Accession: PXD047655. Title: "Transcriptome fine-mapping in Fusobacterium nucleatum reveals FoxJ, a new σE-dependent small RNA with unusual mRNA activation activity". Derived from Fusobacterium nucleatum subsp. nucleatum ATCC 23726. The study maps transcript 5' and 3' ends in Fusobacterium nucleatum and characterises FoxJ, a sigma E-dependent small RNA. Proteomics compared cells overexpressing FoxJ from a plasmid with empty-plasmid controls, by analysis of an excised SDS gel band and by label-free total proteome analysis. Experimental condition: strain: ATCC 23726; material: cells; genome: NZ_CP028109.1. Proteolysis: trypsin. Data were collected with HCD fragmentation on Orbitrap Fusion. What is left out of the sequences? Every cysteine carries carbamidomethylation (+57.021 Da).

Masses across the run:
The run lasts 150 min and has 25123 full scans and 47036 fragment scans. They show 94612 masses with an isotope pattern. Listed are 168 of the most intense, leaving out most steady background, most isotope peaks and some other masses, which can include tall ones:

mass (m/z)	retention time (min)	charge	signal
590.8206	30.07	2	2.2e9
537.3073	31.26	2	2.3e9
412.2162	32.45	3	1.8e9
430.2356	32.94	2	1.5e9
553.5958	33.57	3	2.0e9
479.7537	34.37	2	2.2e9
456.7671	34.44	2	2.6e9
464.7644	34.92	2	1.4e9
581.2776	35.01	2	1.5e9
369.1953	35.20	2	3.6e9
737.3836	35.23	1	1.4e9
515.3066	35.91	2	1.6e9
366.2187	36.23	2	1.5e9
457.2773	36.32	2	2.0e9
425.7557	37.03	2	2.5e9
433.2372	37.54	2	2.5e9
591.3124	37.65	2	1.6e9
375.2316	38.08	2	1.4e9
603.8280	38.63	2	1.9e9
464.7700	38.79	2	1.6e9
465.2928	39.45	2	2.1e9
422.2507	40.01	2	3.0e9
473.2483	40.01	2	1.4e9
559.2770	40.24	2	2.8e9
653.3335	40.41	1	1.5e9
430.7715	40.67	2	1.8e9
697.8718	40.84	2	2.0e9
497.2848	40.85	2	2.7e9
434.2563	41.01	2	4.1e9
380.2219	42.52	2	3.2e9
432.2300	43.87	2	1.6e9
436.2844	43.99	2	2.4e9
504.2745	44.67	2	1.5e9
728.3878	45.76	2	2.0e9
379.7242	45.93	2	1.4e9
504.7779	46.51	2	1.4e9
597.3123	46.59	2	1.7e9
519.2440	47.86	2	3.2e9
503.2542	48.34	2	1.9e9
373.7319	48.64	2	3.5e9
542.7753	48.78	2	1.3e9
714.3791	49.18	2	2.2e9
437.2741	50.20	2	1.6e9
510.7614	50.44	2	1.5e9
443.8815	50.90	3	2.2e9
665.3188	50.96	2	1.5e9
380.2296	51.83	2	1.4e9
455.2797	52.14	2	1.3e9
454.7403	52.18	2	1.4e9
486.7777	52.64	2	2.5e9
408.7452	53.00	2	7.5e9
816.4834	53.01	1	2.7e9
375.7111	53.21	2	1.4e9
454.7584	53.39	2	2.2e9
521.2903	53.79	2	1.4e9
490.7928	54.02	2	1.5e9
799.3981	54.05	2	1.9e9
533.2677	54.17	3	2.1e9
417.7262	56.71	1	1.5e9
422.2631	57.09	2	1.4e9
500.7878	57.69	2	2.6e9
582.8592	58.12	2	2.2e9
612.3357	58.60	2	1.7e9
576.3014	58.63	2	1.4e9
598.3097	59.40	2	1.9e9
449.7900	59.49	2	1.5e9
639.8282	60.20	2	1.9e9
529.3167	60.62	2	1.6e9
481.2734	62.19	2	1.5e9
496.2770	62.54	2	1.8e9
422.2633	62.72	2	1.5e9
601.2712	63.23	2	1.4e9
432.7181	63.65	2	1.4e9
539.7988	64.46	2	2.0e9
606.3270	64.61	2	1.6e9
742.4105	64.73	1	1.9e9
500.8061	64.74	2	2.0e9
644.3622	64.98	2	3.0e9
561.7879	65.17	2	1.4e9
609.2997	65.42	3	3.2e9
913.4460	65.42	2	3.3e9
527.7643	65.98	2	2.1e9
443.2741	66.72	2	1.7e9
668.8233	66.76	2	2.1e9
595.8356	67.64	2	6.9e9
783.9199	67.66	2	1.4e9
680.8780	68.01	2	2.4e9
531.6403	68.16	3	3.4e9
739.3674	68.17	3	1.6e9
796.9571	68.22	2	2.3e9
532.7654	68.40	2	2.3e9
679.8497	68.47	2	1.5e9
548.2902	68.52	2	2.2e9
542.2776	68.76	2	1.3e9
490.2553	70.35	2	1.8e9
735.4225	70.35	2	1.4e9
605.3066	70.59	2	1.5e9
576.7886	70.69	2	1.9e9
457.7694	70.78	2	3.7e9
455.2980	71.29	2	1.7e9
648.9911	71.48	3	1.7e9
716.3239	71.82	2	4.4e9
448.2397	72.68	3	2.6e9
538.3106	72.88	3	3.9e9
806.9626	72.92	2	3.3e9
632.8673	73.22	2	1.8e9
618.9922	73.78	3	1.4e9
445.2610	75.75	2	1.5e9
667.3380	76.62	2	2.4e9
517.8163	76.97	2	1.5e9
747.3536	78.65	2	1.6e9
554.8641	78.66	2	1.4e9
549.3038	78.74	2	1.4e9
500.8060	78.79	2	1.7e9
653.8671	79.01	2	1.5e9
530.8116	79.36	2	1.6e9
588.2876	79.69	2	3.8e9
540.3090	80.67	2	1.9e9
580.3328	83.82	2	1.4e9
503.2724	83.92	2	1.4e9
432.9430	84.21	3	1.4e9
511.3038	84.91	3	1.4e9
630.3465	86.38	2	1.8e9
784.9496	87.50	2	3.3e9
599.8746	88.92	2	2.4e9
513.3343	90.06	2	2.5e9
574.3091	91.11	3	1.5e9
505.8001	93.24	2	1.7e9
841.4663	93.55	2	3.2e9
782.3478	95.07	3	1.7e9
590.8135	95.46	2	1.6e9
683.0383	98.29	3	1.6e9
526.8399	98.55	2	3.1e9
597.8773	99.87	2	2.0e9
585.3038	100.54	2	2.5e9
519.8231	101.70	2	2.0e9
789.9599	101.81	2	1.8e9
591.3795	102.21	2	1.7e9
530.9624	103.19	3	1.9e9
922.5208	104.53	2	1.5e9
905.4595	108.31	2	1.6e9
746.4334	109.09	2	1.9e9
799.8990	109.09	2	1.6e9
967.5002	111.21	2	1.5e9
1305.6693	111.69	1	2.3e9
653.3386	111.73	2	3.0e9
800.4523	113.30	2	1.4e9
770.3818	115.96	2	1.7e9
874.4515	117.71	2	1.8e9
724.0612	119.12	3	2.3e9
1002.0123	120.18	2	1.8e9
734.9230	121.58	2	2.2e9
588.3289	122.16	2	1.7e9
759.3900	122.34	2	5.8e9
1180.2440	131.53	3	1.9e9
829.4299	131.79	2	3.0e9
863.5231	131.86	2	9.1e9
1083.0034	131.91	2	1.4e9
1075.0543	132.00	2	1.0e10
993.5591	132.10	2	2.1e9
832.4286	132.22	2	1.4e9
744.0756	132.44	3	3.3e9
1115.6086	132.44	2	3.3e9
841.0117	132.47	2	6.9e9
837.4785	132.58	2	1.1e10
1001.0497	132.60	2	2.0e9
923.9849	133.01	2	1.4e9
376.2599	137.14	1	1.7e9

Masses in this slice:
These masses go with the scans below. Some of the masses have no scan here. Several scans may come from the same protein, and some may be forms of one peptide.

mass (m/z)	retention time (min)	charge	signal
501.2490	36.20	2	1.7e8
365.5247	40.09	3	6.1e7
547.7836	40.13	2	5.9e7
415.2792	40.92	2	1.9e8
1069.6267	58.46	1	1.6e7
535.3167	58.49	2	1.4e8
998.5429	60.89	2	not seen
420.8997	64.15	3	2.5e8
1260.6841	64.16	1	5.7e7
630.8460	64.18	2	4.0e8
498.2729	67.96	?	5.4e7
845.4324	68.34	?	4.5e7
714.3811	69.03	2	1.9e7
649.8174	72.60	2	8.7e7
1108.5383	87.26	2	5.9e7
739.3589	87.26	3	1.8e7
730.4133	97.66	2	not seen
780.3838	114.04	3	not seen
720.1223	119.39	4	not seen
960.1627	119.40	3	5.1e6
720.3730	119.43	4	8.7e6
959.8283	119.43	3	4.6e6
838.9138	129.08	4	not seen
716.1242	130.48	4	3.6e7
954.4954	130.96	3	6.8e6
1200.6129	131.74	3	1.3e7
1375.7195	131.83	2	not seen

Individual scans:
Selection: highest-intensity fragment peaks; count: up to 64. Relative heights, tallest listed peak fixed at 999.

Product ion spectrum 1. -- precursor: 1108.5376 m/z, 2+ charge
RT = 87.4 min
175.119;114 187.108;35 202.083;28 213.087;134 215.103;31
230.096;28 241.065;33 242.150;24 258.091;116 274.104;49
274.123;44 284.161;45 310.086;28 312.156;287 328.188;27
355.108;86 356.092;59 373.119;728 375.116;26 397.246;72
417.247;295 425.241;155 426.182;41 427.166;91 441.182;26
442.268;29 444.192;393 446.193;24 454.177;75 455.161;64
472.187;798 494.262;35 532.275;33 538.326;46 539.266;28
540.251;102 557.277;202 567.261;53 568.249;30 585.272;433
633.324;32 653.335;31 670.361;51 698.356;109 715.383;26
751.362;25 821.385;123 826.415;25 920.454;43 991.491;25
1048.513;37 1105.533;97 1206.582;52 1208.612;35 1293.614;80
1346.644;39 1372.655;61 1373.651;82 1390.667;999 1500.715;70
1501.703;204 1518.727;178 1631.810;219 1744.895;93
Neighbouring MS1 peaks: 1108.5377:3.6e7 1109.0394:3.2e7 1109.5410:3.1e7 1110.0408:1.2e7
Marked peaks:
y1 175.119
int DV-28 187.108
int PD 213.087
int DV 215.103
a2 230.096
int IQ 242.150
b2 258.091
int PDV 312.156
int DVI 328.188
b3-18 355.108
b3 373.119
y3 417.247
int PDVI 425.241
a4 444.192
b4-18 454.177
b4 472.187
y4 532.275
int PDVII 538.326
a5 557.277
b5-18 567.261
b5 585.272
y5 633.324
a6 670.361
b6 698.356
y7 821.385
b7 826.415
y8 920.454
y9 991.491
y10 1048.513
y11 1105.533
y12 1206.582
y13 1293.614
y14-18 1372.655
y14-17 1373.651
y14 1390.667
y15-18 1500.715
y15-17 1501.703
y15 1518.727
y16 1631.810
y17 1744.895
Best match: CPDVIIQPSTGGAVGMTDLER
Reliability: 99%
From: 3-keto-5-aminohexanoate cleavage enzyme (kce, Q8RHX2)

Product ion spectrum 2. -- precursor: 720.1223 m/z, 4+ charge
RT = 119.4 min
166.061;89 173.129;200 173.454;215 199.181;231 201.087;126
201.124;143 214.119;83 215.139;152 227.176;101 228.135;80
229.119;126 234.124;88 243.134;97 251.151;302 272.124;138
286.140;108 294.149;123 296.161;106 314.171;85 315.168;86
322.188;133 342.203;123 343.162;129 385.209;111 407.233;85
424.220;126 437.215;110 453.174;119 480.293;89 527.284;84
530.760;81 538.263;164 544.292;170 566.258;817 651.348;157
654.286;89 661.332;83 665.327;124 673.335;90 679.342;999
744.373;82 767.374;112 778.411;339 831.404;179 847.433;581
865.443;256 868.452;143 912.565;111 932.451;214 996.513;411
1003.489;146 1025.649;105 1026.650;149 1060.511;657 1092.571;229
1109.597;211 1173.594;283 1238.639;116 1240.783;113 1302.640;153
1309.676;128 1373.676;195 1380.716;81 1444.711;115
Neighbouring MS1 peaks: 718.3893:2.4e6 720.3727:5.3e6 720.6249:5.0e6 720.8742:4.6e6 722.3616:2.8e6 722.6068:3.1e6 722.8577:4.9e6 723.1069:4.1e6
Marked peaks:
int SL-28 173.129
int AE 201.087
int SL 201.124
int GGV 214.119
int EI-28 215.139
int LGG 228.135
int VE 229.119
int EI 243.134
b2 251.151
int AAE 272.124
int GVE 286.140
y2 294.149
int ELA-18 296.161
int ELA 314.171
int SLGG 315.168
b3 322.188
int EIV 342.203
int GGVE 343.162
int ELAA 385.209
y3 407.233
b8-18^2+ 424.220
b4 437.215
int HADE 453.174
y4-64 480.293
y10^2+ 530.760
a5 538.263
y4 544.292
b5 566.258
a6 651.348
b6-18 661.332
y5 673.335
b6 679.342
y6 744.373
b7 778.411
y7 831.404
b8-18 847.433
b8 865.443
y8-64 868.452
y8 932.451
y10-64 996.513
y9 1003.489
y10 1060.511
b11 1092.571
y11-64 1109.597
y11 1173.594
y12-64 1238.639
y12 1302.640
y13-64 1309.676
y13 1373.676
y14-64 1380.716
y14 1444.711
Best match: IHADEIVSLGGVELAAELGATSAEHLM(ox)K
Reliability: 50%
Next best: IHADEIVSLGGVELAAEIGATSAEHLM(ox)K (50%)
From: Imidazolonepropionase (hutI, Q8RFG1)

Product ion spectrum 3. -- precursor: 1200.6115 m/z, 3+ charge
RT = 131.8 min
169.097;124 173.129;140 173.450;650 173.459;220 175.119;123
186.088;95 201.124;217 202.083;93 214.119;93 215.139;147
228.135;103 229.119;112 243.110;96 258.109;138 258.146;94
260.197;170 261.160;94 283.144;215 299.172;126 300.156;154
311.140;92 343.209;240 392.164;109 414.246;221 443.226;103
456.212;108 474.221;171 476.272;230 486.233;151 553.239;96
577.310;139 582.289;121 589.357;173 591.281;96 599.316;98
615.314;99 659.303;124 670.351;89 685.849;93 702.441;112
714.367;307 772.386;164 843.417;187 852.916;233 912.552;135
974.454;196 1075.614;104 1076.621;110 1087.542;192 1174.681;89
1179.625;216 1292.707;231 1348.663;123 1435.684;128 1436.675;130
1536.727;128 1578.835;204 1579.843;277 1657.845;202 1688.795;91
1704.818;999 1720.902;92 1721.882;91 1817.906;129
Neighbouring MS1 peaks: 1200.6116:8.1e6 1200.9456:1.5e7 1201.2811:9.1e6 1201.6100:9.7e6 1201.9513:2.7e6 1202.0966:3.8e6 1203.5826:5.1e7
Marked peaks:
y1 175.119
b2 215.139
int SGI 258.146
int INA 299.172
int IAD 300.156
y3 343.209
y4 414.246
b5-18 456.212
b5 474.221
y5 577.310
y6 714.367
b8 772.386
y7 843.417
y15^2+ 852.916
y8 974.454
y9 1087.542
y11 1348.663
y12 1435.684
y13 1536.727
y15 1704.818
y16 1817.906
Best match: ITDSGINALANSNVIADLLPATSFNLMEHYAPAR
Reliability: 90%
From: Imidazolonepropionase (hutI, Q8RFG1)
Probable co-eluting peptide: FYNQEGEEIISNFELITDIK [z=2] - y2 260.197, b2 311.140, y4 476.272, b4 553.239, y5 589.357, y6 702.441, y10 1179.625, y11 1292.707, y15 1720.902

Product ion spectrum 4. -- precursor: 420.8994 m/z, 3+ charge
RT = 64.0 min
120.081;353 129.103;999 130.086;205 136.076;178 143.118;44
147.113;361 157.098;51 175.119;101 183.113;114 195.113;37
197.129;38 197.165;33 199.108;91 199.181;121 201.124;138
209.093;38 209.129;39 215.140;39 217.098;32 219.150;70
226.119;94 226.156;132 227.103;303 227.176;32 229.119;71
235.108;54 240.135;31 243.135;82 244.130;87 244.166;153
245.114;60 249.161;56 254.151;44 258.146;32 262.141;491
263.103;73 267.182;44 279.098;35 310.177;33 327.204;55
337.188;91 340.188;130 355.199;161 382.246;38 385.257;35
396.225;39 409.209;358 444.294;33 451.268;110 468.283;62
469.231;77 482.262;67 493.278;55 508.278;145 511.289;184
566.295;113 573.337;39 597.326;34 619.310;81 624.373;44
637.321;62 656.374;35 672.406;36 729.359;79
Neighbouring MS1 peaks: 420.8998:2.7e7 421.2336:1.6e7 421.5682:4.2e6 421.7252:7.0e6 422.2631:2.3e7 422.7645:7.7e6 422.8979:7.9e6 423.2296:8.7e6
Marked peaks:
imm. F 120.081
a2 129.103
y1-17 130.086
y1 147.113
b2 157.098
b4-17^2+ 183.113
int PE-28 199.108
int EV-28 201.124
int PE-18 209.093
int EI-28 215.140
int KP 226.156
int PE 227.103
int EV 229.119
int FD-28 235.108
int EI 243.135
y2-18 244.130
y2-17 245.114
y2 262.141
int FD 263.103
b3-18 267.182
int KPE-18 337.188
int PEI 340.188
int KPE 355.199
b4 382.246
y3 409.209
int KPEI 468.283
int PEIE 469.231
b5-18 493.278
y4 508.278
b5 511.289
y5-18 619.310
b6 624.373
y5 637.321
Best match: GVKPEIEVFDK
Reliability: 99%
From: 3-keto-5-aminohexanoate cleavage enzyme (kce, Q8RHX2)

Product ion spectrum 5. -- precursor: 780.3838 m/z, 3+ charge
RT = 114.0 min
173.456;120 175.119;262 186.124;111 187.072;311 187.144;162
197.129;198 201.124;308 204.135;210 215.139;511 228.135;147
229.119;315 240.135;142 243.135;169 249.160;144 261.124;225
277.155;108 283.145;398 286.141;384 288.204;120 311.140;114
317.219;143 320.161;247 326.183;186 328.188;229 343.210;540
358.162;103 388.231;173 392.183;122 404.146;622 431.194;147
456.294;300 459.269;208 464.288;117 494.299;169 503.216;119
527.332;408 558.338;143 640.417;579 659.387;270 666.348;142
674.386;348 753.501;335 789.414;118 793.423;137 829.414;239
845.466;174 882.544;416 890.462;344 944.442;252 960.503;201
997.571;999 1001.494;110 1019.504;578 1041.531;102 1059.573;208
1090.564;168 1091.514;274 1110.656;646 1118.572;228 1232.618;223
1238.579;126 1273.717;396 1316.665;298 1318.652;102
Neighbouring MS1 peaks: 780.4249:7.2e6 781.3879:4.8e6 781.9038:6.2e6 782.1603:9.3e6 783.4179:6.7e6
Marked peaks:
y1 175.119
a2 201.124
b2 229.119
b3 328.188
y4 388.231
y5 459.269
y6 558.338
y7 659.387
y8 845.466
y11 1090.564
y13 1316.665
Best match: DLVFMSESIPEGSTWTVAGVGR with an M+1 precursor
Reliability: 90%
From: 3-keto-5-aminohexanoate cleavage enzyme (kce, Q8RHX2)

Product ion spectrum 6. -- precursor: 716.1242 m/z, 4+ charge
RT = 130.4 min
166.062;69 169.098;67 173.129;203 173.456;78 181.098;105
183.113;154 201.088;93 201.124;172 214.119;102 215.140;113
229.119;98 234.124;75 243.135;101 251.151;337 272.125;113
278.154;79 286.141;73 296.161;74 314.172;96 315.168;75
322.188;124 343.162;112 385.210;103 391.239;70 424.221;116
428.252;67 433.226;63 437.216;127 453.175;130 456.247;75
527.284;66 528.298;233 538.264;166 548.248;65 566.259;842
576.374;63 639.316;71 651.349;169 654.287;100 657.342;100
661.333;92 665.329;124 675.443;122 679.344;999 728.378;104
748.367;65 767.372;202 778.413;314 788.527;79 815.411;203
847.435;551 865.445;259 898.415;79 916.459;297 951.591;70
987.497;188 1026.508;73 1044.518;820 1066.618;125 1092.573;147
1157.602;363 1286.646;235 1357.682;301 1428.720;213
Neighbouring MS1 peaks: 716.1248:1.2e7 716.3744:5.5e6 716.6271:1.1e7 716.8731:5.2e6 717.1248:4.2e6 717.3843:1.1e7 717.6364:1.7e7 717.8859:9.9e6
Marked peaks:
int SL-28 173.129
int SL-18 183.113
int AE 201.088
int SL 201.124
int GGV 214.119
int EI-28 215.140
int VE 229.119
int EI 243.135
b2 251.151
int AAE 272.125
y2 278.154
int GVE 286.141
int ELA-18 296.161
int ELA 314.172
int SLGG 315.168
b3 322.188
int GGVE 343.162
int ELAA 385.210
y3 391.239
b8-18^2+ 424.221
b8^2+ 433.226
b4 437.216
int HADE 453.175
y4 528.298
a5 538.264
b5-18 548.248
b5 566.259
a6 651.349
y5 657.342
b6-18 661.333
b6 679.344
y6 728.378
b7 778.413
y7 815.411
y25^3+ 847.435
b8 865.445
y8 916.459
y9 987.497
y10-18 1026.508
y10 1044.518
b11 1092.573
y11 1157.602
y12 1286.646
y13 1357.682
y14 1428.720
Best match: IHADEIVSLGGVELAAELGATSAEHLMK
Reliability: 50%
Next best: IHADEIVSLGGVELAAEIGATSAEHLMK (50%)
From: Imidazolonepropionase (hutI, Q8RFG1)

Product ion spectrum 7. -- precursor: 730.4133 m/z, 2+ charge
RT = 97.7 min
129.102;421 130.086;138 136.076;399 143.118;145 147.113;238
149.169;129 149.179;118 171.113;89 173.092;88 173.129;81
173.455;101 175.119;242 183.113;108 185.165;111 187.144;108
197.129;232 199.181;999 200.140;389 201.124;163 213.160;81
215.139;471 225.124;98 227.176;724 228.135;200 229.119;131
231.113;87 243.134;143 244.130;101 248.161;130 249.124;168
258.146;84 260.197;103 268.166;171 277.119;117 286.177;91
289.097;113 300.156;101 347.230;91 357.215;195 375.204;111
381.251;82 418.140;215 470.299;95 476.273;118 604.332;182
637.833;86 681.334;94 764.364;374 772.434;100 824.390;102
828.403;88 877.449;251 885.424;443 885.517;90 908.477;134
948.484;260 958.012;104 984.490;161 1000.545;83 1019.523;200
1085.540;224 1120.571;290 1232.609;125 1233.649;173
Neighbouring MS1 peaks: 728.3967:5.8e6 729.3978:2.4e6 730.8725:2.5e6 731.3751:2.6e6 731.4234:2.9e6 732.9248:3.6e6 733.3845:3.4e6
Marked peaks:
y1-18 129.102
y1-17 130.086
y1 147.113
a2 199.181
b2 227.176
int TAA 244.130
y2 248.161
int ITA-18 268.166
int ITA 286.177
int CGA 289.097
int AEV 300.156
y3 347.230
int ITAA 357.215
int CGAE 418.140
y4 476.273
y6 604.332
y7 764.364
y8 877.449
y9 948.484
y10 1019.523
y11 1120.571
y12 1233.649
Best match: LIITAAICGAEVTK
Reliability: 99%
From: 3-keto-5-aminohexanoate cleavage enzyme (kce, Q8RHX2)

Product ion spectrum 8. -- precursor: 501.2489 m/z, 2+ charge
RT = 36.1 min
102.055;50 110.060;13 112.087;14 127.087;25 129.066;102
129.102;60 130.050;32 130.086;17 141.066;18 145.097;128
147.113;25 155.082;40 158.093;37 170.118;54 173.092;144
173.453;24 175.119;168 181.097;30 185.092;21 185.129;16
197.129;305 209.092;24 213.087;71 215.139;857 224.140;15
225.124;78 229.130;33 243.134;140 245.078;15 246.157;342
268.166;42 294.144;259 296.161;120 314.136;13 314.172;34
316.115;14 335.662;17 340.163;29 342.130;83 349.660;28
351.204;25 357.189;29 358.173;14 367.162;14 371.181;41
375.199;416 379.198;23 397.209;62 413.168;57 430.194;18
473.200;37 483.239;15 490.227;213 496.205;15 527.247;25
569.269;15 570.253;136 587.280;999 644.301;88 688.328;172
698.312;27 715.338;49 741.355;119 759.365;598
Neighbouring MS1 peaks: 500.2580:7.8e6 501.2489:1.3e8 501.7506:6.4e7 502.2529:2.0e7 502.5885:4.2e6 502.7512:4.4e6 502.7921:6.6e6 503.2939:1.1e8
Marked peaks:
a1 102.055
imm. R-17 112.087
int AT-28 145.097
int AT-18 155.082
y1-17 158.093
int AT 173.092
y1 175.119
int PD-28 185.092
int IA 185.129
int PD 213.087
a2 215.139
b2-18 225.124
y2-17 229.130
b2 243.134
int DE 245.078
y2 246.157
y5^2+ 294.144
b3-18 296.161
int TPD 314.136
b3 314.172
int DEA 316.115
y6-18^2+ 335.662
int PDE 342.130
y3-18 357.189
y3-17 358.173
y7-18^2+ 371.181
y3 375.199
b4-18 397.209
int PDEA 413.168
y4-17 473.200
y4 490.227
y5-18 569.269
y5-17 570.253
y5 587.280
y6 688.328
y7-18 741.355
y7 759.365
Best match: EIATPDEAR
Reliability: 99%
From: 3-keto-5-aminohexanoate cleavage enzyme (kce, Q8RHX2)

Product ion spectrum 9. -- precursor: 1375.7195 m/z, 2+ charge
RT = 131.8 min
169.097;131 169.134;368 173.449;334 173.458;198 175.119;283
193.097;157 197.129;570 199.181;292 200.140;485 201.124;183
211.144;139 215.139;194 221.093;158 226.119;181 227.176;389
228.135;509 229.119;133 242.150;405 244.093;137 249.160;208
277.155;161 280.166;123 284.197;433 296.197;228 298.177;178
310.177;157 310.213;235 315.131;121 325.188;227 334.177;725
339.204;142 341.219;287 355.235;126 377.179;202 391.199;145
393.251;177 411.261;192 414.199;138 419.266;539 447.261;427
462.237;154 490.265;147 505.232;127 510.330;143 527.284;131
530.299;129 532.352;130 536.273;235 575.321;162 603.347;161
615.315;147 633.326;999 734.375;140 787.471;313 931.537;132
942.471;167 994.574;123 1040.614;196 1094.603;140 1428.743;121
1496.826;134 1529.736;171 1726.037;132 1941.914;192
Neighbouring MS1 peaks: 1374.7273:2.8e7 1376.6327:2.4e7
Marked peaks:
a2 199.181
b2 227.176
int PVT-18 280.166
b3 284.197
int PVT 298.177
y2 310.177
int LGY 334.177
int PVTL 411.261
a4 419.266
b4 447.261
int PVTLV 510.330
y4 536.273
y5-18 615.315
y5 633.326
y6 734.375
y8 942.471
Best match: ILGYLQ(deam)PVTLVSTFMAAHATPPEYK with an M+2 precursor
Reliability: 45%
Next best: ILGYLQPVTLVSTFMAAHATPPEYK with an M+3 precursor (40%)
From: Imidazolonepropionase (hutI, Q8RFG1)

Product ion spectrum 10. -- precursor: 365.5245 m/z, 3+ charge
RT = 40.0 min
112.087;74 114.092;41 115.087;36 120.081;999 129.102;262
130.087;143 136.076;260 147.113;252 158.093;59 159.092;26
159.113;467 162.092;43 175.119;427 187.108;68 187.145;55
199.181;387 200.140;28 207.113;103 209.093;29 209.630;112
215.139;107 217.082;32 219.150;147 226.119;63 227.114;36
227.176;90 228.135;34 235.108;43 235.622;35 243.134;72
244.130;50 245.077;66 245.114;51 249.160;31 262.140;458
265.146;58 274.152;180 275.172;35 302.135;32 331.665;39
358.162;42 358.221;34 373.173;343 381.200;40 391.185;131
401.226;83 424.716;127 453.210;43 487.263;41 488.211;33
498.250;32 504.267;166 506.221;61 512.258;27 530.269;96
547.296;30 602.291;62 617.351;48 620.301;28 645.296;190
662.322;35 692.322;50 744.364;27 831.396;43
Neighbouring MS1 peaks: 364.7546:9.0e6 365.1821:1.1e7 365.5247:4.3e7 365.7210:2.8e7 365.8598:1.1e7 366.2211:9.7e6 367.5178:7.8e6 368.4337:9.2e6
Marked peaks:
imm. R-17 112.087
imm. F 120.081
y1-17 158.093
y1 175.119
y3^2+ 209.630
a2 219.150
y4-18^2+ 265.146
y4^2+ 274.152
int SVD 302.135
y5^2+ 331.665
y6^2+ 381.200
y3-17 401.226
y7^2+ 424.716
int DESR 488.211
y8^2+ 498.250
y4 547.296
y5-17 645.296
y5 662.322
y6-17 744.364
y7-17 831.396
Best match: VFSVDESRR
Reliability: 99%
From: Imidazolonepropionase (hutI, Q8RFG1)

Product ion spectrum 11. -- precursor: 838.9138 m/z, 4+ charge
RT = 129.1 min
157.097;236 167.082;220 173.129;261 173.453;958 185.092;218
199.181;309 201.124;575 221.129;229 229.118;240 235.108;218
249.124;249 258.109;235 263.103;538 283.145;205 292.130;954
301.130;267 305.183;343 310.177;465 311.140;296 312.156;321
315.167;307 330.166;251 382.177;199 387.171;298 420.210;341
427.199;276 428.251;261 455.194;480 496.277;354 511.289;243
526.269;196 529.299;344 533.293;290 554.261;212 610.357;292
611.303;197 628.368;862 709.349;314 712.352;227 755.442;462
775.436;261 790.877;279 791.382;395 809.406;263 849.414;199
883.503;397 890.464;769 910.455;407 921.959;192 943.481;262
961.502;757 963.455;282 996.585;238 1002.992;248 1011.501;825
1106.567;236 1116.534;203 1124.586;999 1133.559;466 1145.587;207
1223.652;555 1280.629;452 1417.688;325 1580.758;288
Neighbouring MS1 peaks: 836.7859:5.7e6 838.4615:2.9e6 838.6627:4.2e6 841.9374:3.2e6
Marked peaks:
y2 310.177
int DIT-18 312.156
b3 315.167
int DIT 330.166
int AYF 382.177
int APSM 387.171
b4 428.251
y4 496.277
b5-18 511.289
b5 529.299
b6-18 610.357
y5 611.303
b6 628.368
y12^2+ 709.349
y6 712.352
b7 775.436
y13^2+ 790.877
y13^2+ M+1 791.382
y7 849.414
b8 890.464
b9 961.502
y8 963.455
y10-17 1116.534
y10 1133.559
b11 1145.587
y11 1280.629
y12 1417.688
y13 1580.758
Best match: KADITVFDAPSMAYFLYHFGINHTDSVYK with an M+2 precursor
Reliability: 99%
From: Imidazolonepropionase (hutI, Q8RFG1)

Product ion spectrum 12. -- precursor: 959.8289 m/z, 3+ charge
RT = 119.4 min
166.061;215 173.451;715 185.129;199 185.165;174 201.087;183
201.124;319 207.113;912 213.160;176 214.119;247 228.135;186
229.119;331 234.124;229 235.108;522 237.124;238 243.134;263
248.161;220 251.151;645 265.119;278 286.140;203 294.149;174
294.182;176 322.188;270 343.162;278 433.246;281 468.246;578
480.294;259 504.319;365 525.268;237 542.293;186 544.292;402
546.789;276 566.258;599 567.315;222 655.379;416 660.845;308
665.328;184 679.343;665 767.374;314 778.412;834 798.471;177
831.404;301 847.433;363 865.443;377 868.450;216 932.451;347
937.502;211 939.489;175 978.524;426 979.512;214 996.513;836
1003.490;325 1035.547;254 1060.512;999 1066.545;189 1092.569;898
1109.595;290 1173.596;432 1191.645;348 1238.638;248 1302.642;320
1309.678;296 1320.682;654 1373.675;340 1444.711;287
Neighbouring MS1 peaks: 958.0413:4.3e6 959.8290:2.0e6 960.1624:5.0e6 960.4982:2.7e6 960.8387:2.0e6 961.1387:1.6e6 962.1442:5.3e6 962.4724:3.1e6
Marked peaks:
int LA 185.129
int IV-28 185.165
int AE 201.087
int SL 201.124
int IV 213.160
int GGV 214.119
int LGG 228.135
int VE 229.119
int EI 243.134
b2 251.151
int GVE 286.140
y2 294.149
b3 322.188
int GGVE 343.162
y4-64 480.294
y4 544.292
b11^2+ 546.789
b5 566.258
b13^2+ 660.845
b6 679.343
b7 778.412
y7 831.404
b8-18 847.433
b8 865.443
y8-64 868.450
y8 932.451
y9-64 939.489
b9 978.524
y10-64 996.513
y9 1003.490
b10 1035.547
y10 1060.512
b11 1092.569
y11-64 1109.595
y11 1173.596
b12 1191.645
y12-64 1238.638
y12 1302.642
y13-64 1309.678
b13 1320.682
y13 1373.675
y14 1444.711
Best match: IHADEIVSLGGVELAAELGATSAEHLM(ox)K
Reliability: 50%
Next best: IHADEIVSLGGVELAAEIGATSAEHLM(ox)K (50%)
From: Imidazolonepropionase (hutI, Q8RFG1)

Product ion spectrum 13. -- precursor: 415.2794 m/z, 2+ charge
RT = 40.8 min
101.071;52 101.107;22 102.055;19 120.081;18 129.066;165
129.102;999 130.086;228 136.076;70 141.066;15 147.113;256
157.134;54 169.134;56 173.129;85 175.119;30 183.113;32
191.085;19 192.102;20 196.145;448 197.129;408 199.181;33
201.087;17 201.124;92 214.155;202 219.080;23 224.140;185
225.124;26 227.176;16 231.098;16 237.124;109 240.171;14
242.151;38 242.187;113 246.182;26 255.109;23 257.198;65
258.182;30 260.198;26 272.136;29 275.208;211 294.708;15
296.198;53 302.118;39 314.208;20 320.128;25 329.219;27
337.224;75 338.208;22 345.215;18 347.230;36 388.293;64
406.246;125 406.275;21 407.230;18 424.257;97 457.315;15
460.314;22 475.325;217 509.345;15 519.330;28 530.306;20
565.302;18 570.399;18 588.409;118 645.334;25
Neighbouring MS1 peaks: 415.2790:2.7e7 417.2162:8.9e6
Marked peaks:
a1 101.071
imm. K 101.107
y1-18 129.102
y1-17 130.086
y1 147.113
a2 214.155
b2-18 224.140
b2-17 225.124
b2 242.151
y2-18 257.198
y2-17 258.182
y2 275.208
y5^2+ 294.708
int ILS-18 296.198
int ILS 314.208
int SLK 329.219
b3-18 337.224
b3-17 338.208
y3 388.293
parent-18^2+ 406.275
b4-18 424.257
y4-18 457.315
y4 475.325
y5-18 570.399
y5 588.409
Best match: QILSLKK
Reliability: 70%
Next best: QLISLKK (25%)
From: 3-keto-5-aminohexanoate cleavage enzyme (kce, Q8RHX2)

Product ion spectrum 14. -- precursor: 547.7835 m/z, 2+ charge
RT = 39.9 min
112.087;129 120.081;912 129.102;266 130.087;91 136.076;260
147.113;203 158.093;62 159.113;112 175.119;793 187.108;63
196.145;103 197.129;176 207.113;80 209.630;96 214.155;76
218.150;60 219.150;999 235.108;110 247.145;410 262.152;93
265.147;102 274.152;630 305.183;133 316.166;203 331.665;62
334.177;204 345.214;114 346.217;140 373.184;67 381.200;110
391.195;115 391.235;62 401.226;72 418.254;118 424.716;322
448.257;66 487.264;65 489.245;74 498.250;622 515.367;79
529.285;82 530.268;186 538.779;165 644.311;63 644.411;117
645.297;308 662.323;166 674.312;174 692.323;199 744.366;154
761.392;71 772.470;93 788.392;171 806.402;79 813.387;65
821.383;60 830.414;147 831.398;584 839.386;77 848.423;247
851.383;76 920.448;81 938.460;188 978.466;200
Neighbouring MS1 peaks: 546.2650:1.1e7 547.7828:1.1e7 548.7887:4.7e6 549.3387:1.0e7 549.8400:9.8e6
The same neutral mass as scan 10, in a different charge state and at about the same time. Shared peaks include that scan's y1, y4^2+, y5, y5^2+, y6^2+, y7^2+ and y8^2+.
Marked peaks:
imm. R-17 112.087
imm. F 120.081
y1-17 158.093
int SV-28 159.113
y1 175.119
int SV 187.108
int FS-28 207.113
a2 219.150
int FS 235.108
b2 247.145
y4-18^2+ 265.147
y4^2+ 274.152
b3-18 316.166
y5^2+ 331.665
b3 334.177
int ESR 373.184
y6^2+ 381.200
y3-17 401.226
y3 418.254
y7^2+ 424.716
y8-18^2+ 489.245
y8^2+ 498.250
y4-18 529.285
parent-18^2+ 538.779
y5-18 644.311
y5-17 645.297
y5 662.323
y6-17 744.366
y6 761.392
y7-18 830.414
y7-17 831.398
y7 848.423
b8 920.448
y8-17 978.466
Best match: VFSVDESRR
Reliability: 99%
From: Imidazolonepropionase (hutI, Q8RFG1)

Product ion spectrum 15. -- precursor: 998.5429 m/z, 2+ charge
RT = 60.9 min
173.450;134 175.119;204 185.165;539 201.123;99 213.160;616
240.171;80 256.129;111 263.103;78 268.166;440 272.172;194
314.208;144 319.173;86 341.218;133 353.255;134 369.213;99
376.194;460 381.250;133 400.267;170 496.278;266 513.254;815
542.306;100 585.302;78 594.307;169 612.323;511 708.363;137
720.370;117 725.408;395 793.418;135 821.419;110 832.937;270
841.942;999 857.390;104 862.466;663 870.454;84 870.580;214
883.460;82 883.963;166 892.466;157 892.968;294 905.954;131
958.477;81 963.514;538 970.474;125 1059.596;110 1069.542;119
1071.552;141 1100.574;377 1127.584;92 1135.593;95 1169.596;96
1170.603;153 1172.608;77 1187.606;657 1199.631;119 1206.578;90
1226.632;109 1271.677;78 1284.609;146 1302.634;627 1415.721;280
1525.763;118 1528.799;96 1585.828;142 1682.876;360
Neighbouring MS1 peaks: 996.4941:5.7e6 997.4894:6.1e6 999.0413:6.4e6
Marked peaks:
y1 175.119
a2 185.165
int VT 201.123
b2 213.160
int TPG 256.129
int PGL 268.166
b3 314.208
y3 319.173
int TPGL 369.213
y4 376.194
int PGLI 381.250
int PGLID 496.278
y5 513.254
y11-18^2+ 585.302
y11^2+ 594.307
y6 612.323
y13^2+ 708.363
y7 725.408
y15^2+ 793.418
y16-18^2+ 832.937
y16^2+ 841.942
y8 862.466
y17-18^2+ 883.460
y17-18^2+ M+1 883.963
y17^2+ 892.466
y17^2+ M+1 892.968
y9 963.514
y10 1100.574
y11-18 1169.596
y11 1187.606
b12 1271.677
y12 1302.634
y13 1415.721
y14 1528.799
y15 1585.828
y16 1682.876
Best match: LVTPGLIDSHTHLVHGGSR
Reliability: 99%
From: Imidazolonepropionase (hutI, Q8RFG1)

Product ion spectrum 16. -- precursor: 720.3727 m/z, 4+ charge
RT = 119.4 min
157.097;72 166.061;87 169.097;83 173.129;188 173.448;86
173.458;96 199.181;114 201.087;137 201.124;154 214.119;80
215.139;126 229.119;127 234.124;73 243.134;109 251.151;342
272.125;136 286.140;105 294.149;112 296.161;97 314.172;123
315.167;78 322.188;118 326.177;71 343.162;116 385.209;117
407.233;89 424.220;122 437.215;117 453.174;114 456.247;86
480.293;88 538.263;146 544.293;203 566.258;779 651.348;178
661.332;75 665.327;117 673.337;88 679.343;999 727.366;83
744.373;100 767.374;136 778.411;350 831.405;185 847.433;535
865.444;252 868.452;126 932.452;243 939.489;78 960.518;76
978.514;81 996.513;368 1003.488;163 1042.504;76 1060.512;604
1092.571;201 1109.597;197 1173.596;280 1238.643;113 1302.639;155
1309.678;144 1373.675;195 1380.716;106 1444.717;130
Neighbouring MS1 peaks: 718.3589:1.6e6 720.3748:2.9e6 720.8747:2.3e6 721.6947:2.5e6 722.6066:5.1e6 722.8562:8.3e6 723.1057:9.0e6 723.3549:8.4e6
Marked peaks:
int GV 157.097
int SL-28 173.129
int AE 201.087
int SL 201.124
int GGV 214.119
int EI-28 215.139
int VE 229.119
int EI 243.134
b2 251.151
int AAE 272.125
int GVE 286.140
y2 294.149
int ELA-18 296.161
int ELA 314.172
int SLGG 315.167
b3 322.188
int GGVE 343.162
int ELAA 385.209
y3 407.233
b8-18^2+ 424.220
b4 437.215
int HADE 453.174
y4-64 480.293
a5 538.263
y4 544.293
b5 566.258
a6 651.348
b6-18 661.332
y5 673.337
b6 679.343
y6 744.373
b7 778.411
y7 831.405
b8-18 847.433
b8 865.444
y8-64 868.452
y8 932.452
y9-64 939.489
b9-18 960.518
y10-64 996.513
y9 1003.488
y10-18 1042.504
y10 1060.512
b11 1092.571
y11-64 1109.597
y11 1173.596
y12-64 1238.643
y12 1302.639
y13-64 1309.678
y13 1373.675
y14-64 1380.716
y14 1444.717
Best match: IHADEIVSLGGVELAAELGATSAEHLM(ox)K with an M+1 precursor
Reliability: 50%
Next best: IHADEIVSLGGVELAAEIGATSAEHLM(ox)K with an M+1 precursor (50%)
From: Imidazolonepropionase (hutI, Q8RFG1)

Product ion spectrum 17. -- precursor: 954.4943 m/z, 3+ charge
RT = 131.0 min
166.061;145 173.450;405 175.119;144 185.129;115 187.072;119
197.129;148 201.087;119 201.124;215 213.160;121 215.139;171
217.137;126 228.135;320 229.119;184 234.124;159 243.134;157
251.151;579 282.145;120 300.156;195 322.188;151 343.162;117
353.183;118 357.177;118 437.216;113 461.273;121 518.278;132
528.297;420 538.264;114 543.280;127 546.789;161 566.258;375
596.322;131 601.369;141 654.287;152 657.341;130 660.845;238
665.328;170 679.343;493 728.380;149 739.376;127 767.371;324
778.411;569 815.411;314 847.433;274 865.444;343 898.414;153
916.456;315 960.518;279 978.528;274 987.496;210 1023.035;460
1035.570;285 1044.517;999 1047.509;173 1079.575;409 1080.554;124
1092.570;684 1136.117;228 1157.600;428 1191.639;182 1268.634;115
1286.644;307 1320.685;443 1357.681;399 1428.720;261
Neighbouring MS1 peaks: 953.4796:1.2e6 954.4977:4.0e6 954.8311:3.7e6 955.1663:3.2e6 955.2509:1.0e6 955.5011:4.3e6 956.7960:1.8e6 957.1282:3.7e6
Marked peaks:
int LA 185.129
int AD 187.072
int AE 201.087
int SL 201.124
int IV 213.160
int EI-28 215.139
int LGG 228.135
int VE 229.119
int EI 243.134
b2 251.151
int ELG-18 282.145
int ELG 300.156
b3 322.188
int GGVE 343.162
b4 437.216
b10^2+ 518.278
y4 528.297
a5 538.264
b11^2+ 546.789
b5 566.258
b12^2+ 596.322
y5 657.341
b13^2+ 660.845
b6 679.343
y6 728.380
b7 778.411
y7 815.411
b8-18 847.433
b8 865.444
y8 916.456
b9-18 960.518
b9 978.528
y9 987.496
y10 1044.517
b11 1092.570
y11 1157.600
b12 1191.639
y12-18 1268.634
y12 1286.644
b13 1320.685
y13 1357.681
y14 1428.720
Best match: IHADEIVSLGGVELAAELGATSAEHLMK
Reliability: 50%
Next best: IHADEIVSLGGVELAAEIGATSAEHLMK (50%)
From: Imidazolonepropionase (hutI, Q8RFG1)

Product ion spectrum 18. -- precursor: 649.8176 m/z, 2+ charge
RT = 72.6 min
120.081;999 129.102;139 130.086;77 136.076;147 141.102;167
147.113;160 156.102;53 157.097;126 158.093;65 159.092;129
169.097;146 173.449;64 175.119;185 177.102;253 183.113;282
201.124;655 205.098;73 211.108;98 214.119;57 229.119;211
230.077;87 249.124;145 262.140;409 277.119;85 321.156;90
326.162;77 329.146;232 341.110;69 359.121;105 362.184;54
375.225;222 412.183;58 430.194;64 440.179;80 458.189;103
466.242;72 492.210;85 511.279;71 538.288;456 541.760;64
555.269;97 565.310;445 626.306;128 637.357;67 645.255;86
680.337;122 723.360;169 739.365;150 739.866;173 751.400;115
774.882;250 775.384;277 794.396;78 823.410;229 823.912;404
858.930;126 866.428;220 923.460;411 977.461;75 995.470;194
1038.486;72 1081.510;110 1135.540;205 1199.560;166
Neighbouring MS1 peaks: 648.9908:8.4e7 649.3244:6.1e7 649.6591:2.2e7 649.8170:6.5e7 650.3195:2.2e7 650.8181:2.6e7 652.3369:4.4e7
Marked peaks:
imm. F 120.081
a2 129.102
y1-17 130.086
imm. Y 136.076
y1 147.113
b2 157.097
y2 262.140
int DNV 329.146
int EDN-18 341.110
int EDN 359.121
y3 375.225
int EDNV 458.189
int DNVY 492.210
y4 538.288
y5 637.357
b6-17 645.255
y6 751.400
y7 866.428
y8-18 977.461
y8 995.470
y10 1199.560
Best match: VGFEDNVYIDK
Reliability: 99%
From: 3-keto-5-aminohexanoate cleavage enzyme (kce, Q8RHX2)

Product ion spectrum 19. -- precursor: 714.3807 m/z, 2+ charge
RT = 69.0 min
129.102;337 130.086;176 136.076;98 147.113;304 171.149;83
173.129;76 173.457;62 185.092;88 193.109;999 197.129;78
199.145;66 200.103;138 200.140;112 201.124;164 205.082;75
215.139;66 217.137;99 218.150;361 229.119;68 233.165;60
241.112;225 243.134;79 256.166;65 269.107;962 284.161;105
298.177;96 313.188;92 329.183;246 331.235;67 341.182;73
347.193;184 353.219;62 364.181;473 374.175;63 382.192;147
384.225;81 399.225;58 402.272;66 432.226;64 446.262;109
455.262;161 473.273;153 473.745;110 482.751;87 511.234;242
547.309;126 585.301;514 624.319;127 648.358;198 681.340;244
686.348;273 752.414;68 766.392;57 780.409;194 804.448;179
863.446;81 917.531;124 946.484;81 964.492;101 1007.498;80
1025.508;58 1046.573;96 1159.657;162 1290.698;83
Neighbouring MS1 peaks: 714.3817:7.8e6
Marked peaks:
y1-18 129.102
y1-17 130.086
y1 147.113
y2-18 200.140
y2-17 201.124
int LE-28 215.139
y2 218.150
int VE 229.119
a2 241.112
int LE 243.134
b2 269.107
y3-18 329.183
y3 347.193
b3-18 364.181
int MLE 374.175
b3 382.192
int ELGV 399.225
b8-18^2+ 432.226
y4 446.262
b9-18^2+ 482.751
b4 511.234
y5 547.309
b5 624.319
y6 648.358
b6 681.340
a7 752.414
b7 780.409
y8 804.448
b8-18 863.446
y9 917.531
b9-18 964.492
y10 1046.573
y11 1159.657
y12 1290.698
Best match: HMLELGVTTVEAK
Reliability: 99%
From: Imidazolonepropionase (hutI, Q8RFG1)

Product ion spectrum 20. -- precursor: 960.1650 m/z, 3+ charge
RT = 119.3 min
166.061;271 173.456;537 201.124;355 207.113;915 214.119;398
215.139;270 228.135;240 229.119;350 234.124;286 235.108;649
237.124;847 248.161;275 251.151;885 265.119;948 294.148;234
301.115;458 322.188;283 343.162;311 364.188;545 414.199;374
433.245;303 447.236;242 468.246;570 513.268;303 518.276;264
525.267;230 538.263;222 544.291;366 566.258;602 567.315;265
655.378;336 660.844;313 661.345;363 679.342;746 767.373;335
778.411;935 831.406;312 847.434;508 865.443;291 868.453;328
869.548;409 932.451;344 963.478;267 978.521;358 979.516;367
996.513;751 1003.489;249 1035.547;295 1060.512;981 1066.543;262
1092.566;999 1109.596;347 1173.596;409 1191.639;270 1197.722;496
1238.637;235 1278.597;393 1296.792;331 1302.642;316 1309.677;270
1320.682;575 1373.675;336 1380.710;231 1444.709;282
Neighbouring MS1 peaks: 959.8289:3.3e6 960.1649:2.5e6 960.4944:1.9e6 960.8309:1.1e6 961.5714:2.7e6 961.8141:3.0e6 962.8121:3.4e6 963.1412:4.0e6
Marked peaks:
int SL 201.124
int GGV 214.119
int LGG 228.135
int VE 229.119
b2 251.151
y2 294.148
b3 322.188
int GGVE 343.162
b10^2+ 518.276
a5 538.263
y4 544.291
b5 566.258
b13^2+ 660.844
b13^2+ M+1 661.345
b6 679.342
b7 778.411
y7 831.406
b8-18 847.434
b8 865.443
y8-64 868.453
y8 932.451
b9 978.521
b9 M+1 979.516
y10-64 996.513
y9 1003.489
b10 1035.547
y10 1060.512
b11 1092.566
y11-64 1109.596
y11 1173.596
b12 1191.639
y12-64 1238.637
y12 1302.642
y13-64 1309.677
b13 1320.682
y13 1373.675
y14-64 1380.710
y14 1444.709
Best match: IHADEIVSLGGVELAAELGATSAEHLM(ox)K with an M+1 precursor
Reliability: 50%
Next best: IHADEIVSLGGVELAAEIGATSAEHLM(ox)K with an M+1 precursor (50%)
From: Imidazolonepropionase (hutI, Q8RFG1)

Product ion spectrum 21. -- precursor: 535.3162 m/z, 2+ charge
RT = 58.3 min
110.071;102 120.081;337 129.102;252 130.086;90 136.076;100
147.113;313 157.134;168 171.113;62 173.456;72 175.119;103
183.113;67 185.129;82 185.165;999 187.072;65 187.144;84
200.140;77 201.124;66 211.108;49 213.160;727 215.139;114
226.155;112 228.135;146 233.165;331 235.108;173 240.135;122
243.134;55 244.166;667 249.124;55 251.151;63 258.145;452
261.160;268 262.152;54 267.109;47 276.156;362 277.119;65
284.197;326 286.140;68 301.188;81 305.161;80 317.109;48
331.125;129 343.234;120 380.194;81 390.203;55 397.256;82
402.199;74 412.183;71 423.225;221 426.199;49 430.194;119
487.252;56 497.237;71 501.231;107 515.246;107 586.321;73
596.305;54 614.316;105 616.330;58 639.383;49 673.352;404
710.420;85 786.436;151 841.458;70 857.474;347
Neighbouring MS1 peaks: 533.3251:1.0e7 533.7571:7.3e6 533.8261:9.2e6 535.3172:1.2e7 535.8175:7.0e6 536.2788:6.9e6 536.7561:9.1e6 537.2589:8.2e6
Marked peaks:
y1-18 129.102
y1-17 130.086
y1 147.113
int AI-28 157.134
int VA 171.113
int AI 185.129
a2 185.165
int GE 187.072
b2 213.160
y2-18 226.155
int IGS-18 240.135
y2 244.166
int IGS 258.145
b3 284.197
int GEV 286.140
int GSGE 331.125
y3 343.234
y6 616.330
y7 673.352
y8 786.436
y9 857.474
Best match: IVAIGSGEVPK
Reliability: 99%
From: a variant or close relative of Imidazolonepropionase (hutI, Q8RFG1)

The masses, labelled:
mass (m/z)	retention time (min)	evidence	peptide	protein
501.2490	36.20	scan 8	EIATPDEAR	kce
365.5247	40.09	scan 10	VFSVDESRR	hutI
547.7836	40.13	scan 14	VFSVDESRR	hutI
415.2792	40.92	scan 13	QILSLKK (I or L uncertain)	kce
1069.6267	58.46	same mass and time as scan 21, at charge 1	IVAIGSGEVPK	a variant or close relative of hutI
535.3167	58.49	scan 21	IVAIGSGEVPK	a variant or close relative of hutI
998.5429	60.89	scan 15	LVTPGLIDSHTHLVHGGSR	hutI
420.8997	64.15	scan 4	GVKPEIEVFDK	kce
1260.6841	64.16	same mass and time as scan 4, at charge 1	GVKPEIEVFDK	kce
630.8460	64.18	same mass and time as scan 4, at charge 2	GVKPEIEVFDK	kce
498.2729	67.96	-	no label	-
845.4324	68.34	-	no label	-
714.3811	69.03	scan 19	HMLELGVTTVEAK	hutI
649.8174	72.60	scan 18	VGFEDNVYIDK	kce
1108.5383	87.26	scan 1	CPDVIIQPSTGGAVGMTDLER	kce
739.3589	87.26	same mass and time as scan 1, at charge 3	CPDVIIQPSTGGAVGMTDLER	kce
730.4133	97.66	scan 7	LIITAAICGAEVTK	kce
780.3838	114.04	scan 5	DLVFMSESIPEGSTWTVAGVGR with an M+1 precursor	kce
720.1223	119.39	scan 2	IHADEIVSLGGVELAAELGATSAEHLM(ox)K (I or L uncertain)	hutI
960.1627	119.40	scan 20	IHADEIVSLGGVELAAELGATSAEHLM(ox)K with an M+1 precursor (I or L uncertain)	hutI
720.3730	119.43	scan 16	IHADEIVSLGGVELAAELGATSAEHLM(ox)K with an M+1 precursor (I or L uncertain)	hutI
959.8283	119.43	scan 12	IHADEIVSLGGVELAAELGATSAEHLM(ox)K (I or L uncertain)	hutI
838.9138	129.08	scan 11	KADITVFDAPSMAYFLYHFGINHTDSVYK with an M+2 precursor	hutI
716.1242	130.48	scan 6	IHADEIVSLGGVELAAELGATSAEHLMK (I or L uncertain)	hutI
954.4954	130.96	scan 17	IHADEIVSLGGVELAAELGATSAEHLMK (I or L uncertain)	hutI
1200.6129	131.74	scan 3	ITDSGINALANSNVIADLLPATSFNLMEHYAPAR	hutI
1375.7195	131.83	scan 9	ILGYLQ(deam)PVTLVSTFMAAHATPPEYK with an M+2 precursor (uncertain)	hutI

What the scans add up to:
- Scans 1, 4, 5, 7, 8, 13 and 18: 7 peptides of 3-keto-5-aminohexanoate cleavage enzyme (kce, Q8RHX2). These scans cover residues 5-18, 75-95, 139-149, 184-205, 223-233 and 257-272 of its 272 residues.
- Scans 2, 3, 6, 9, 10, 11, 12, 14, 15, 16, 17, 19, 20 and 21: 8 peptides of Imidazolonepropionase (hutI, Q8RFG1) or of its close relatives.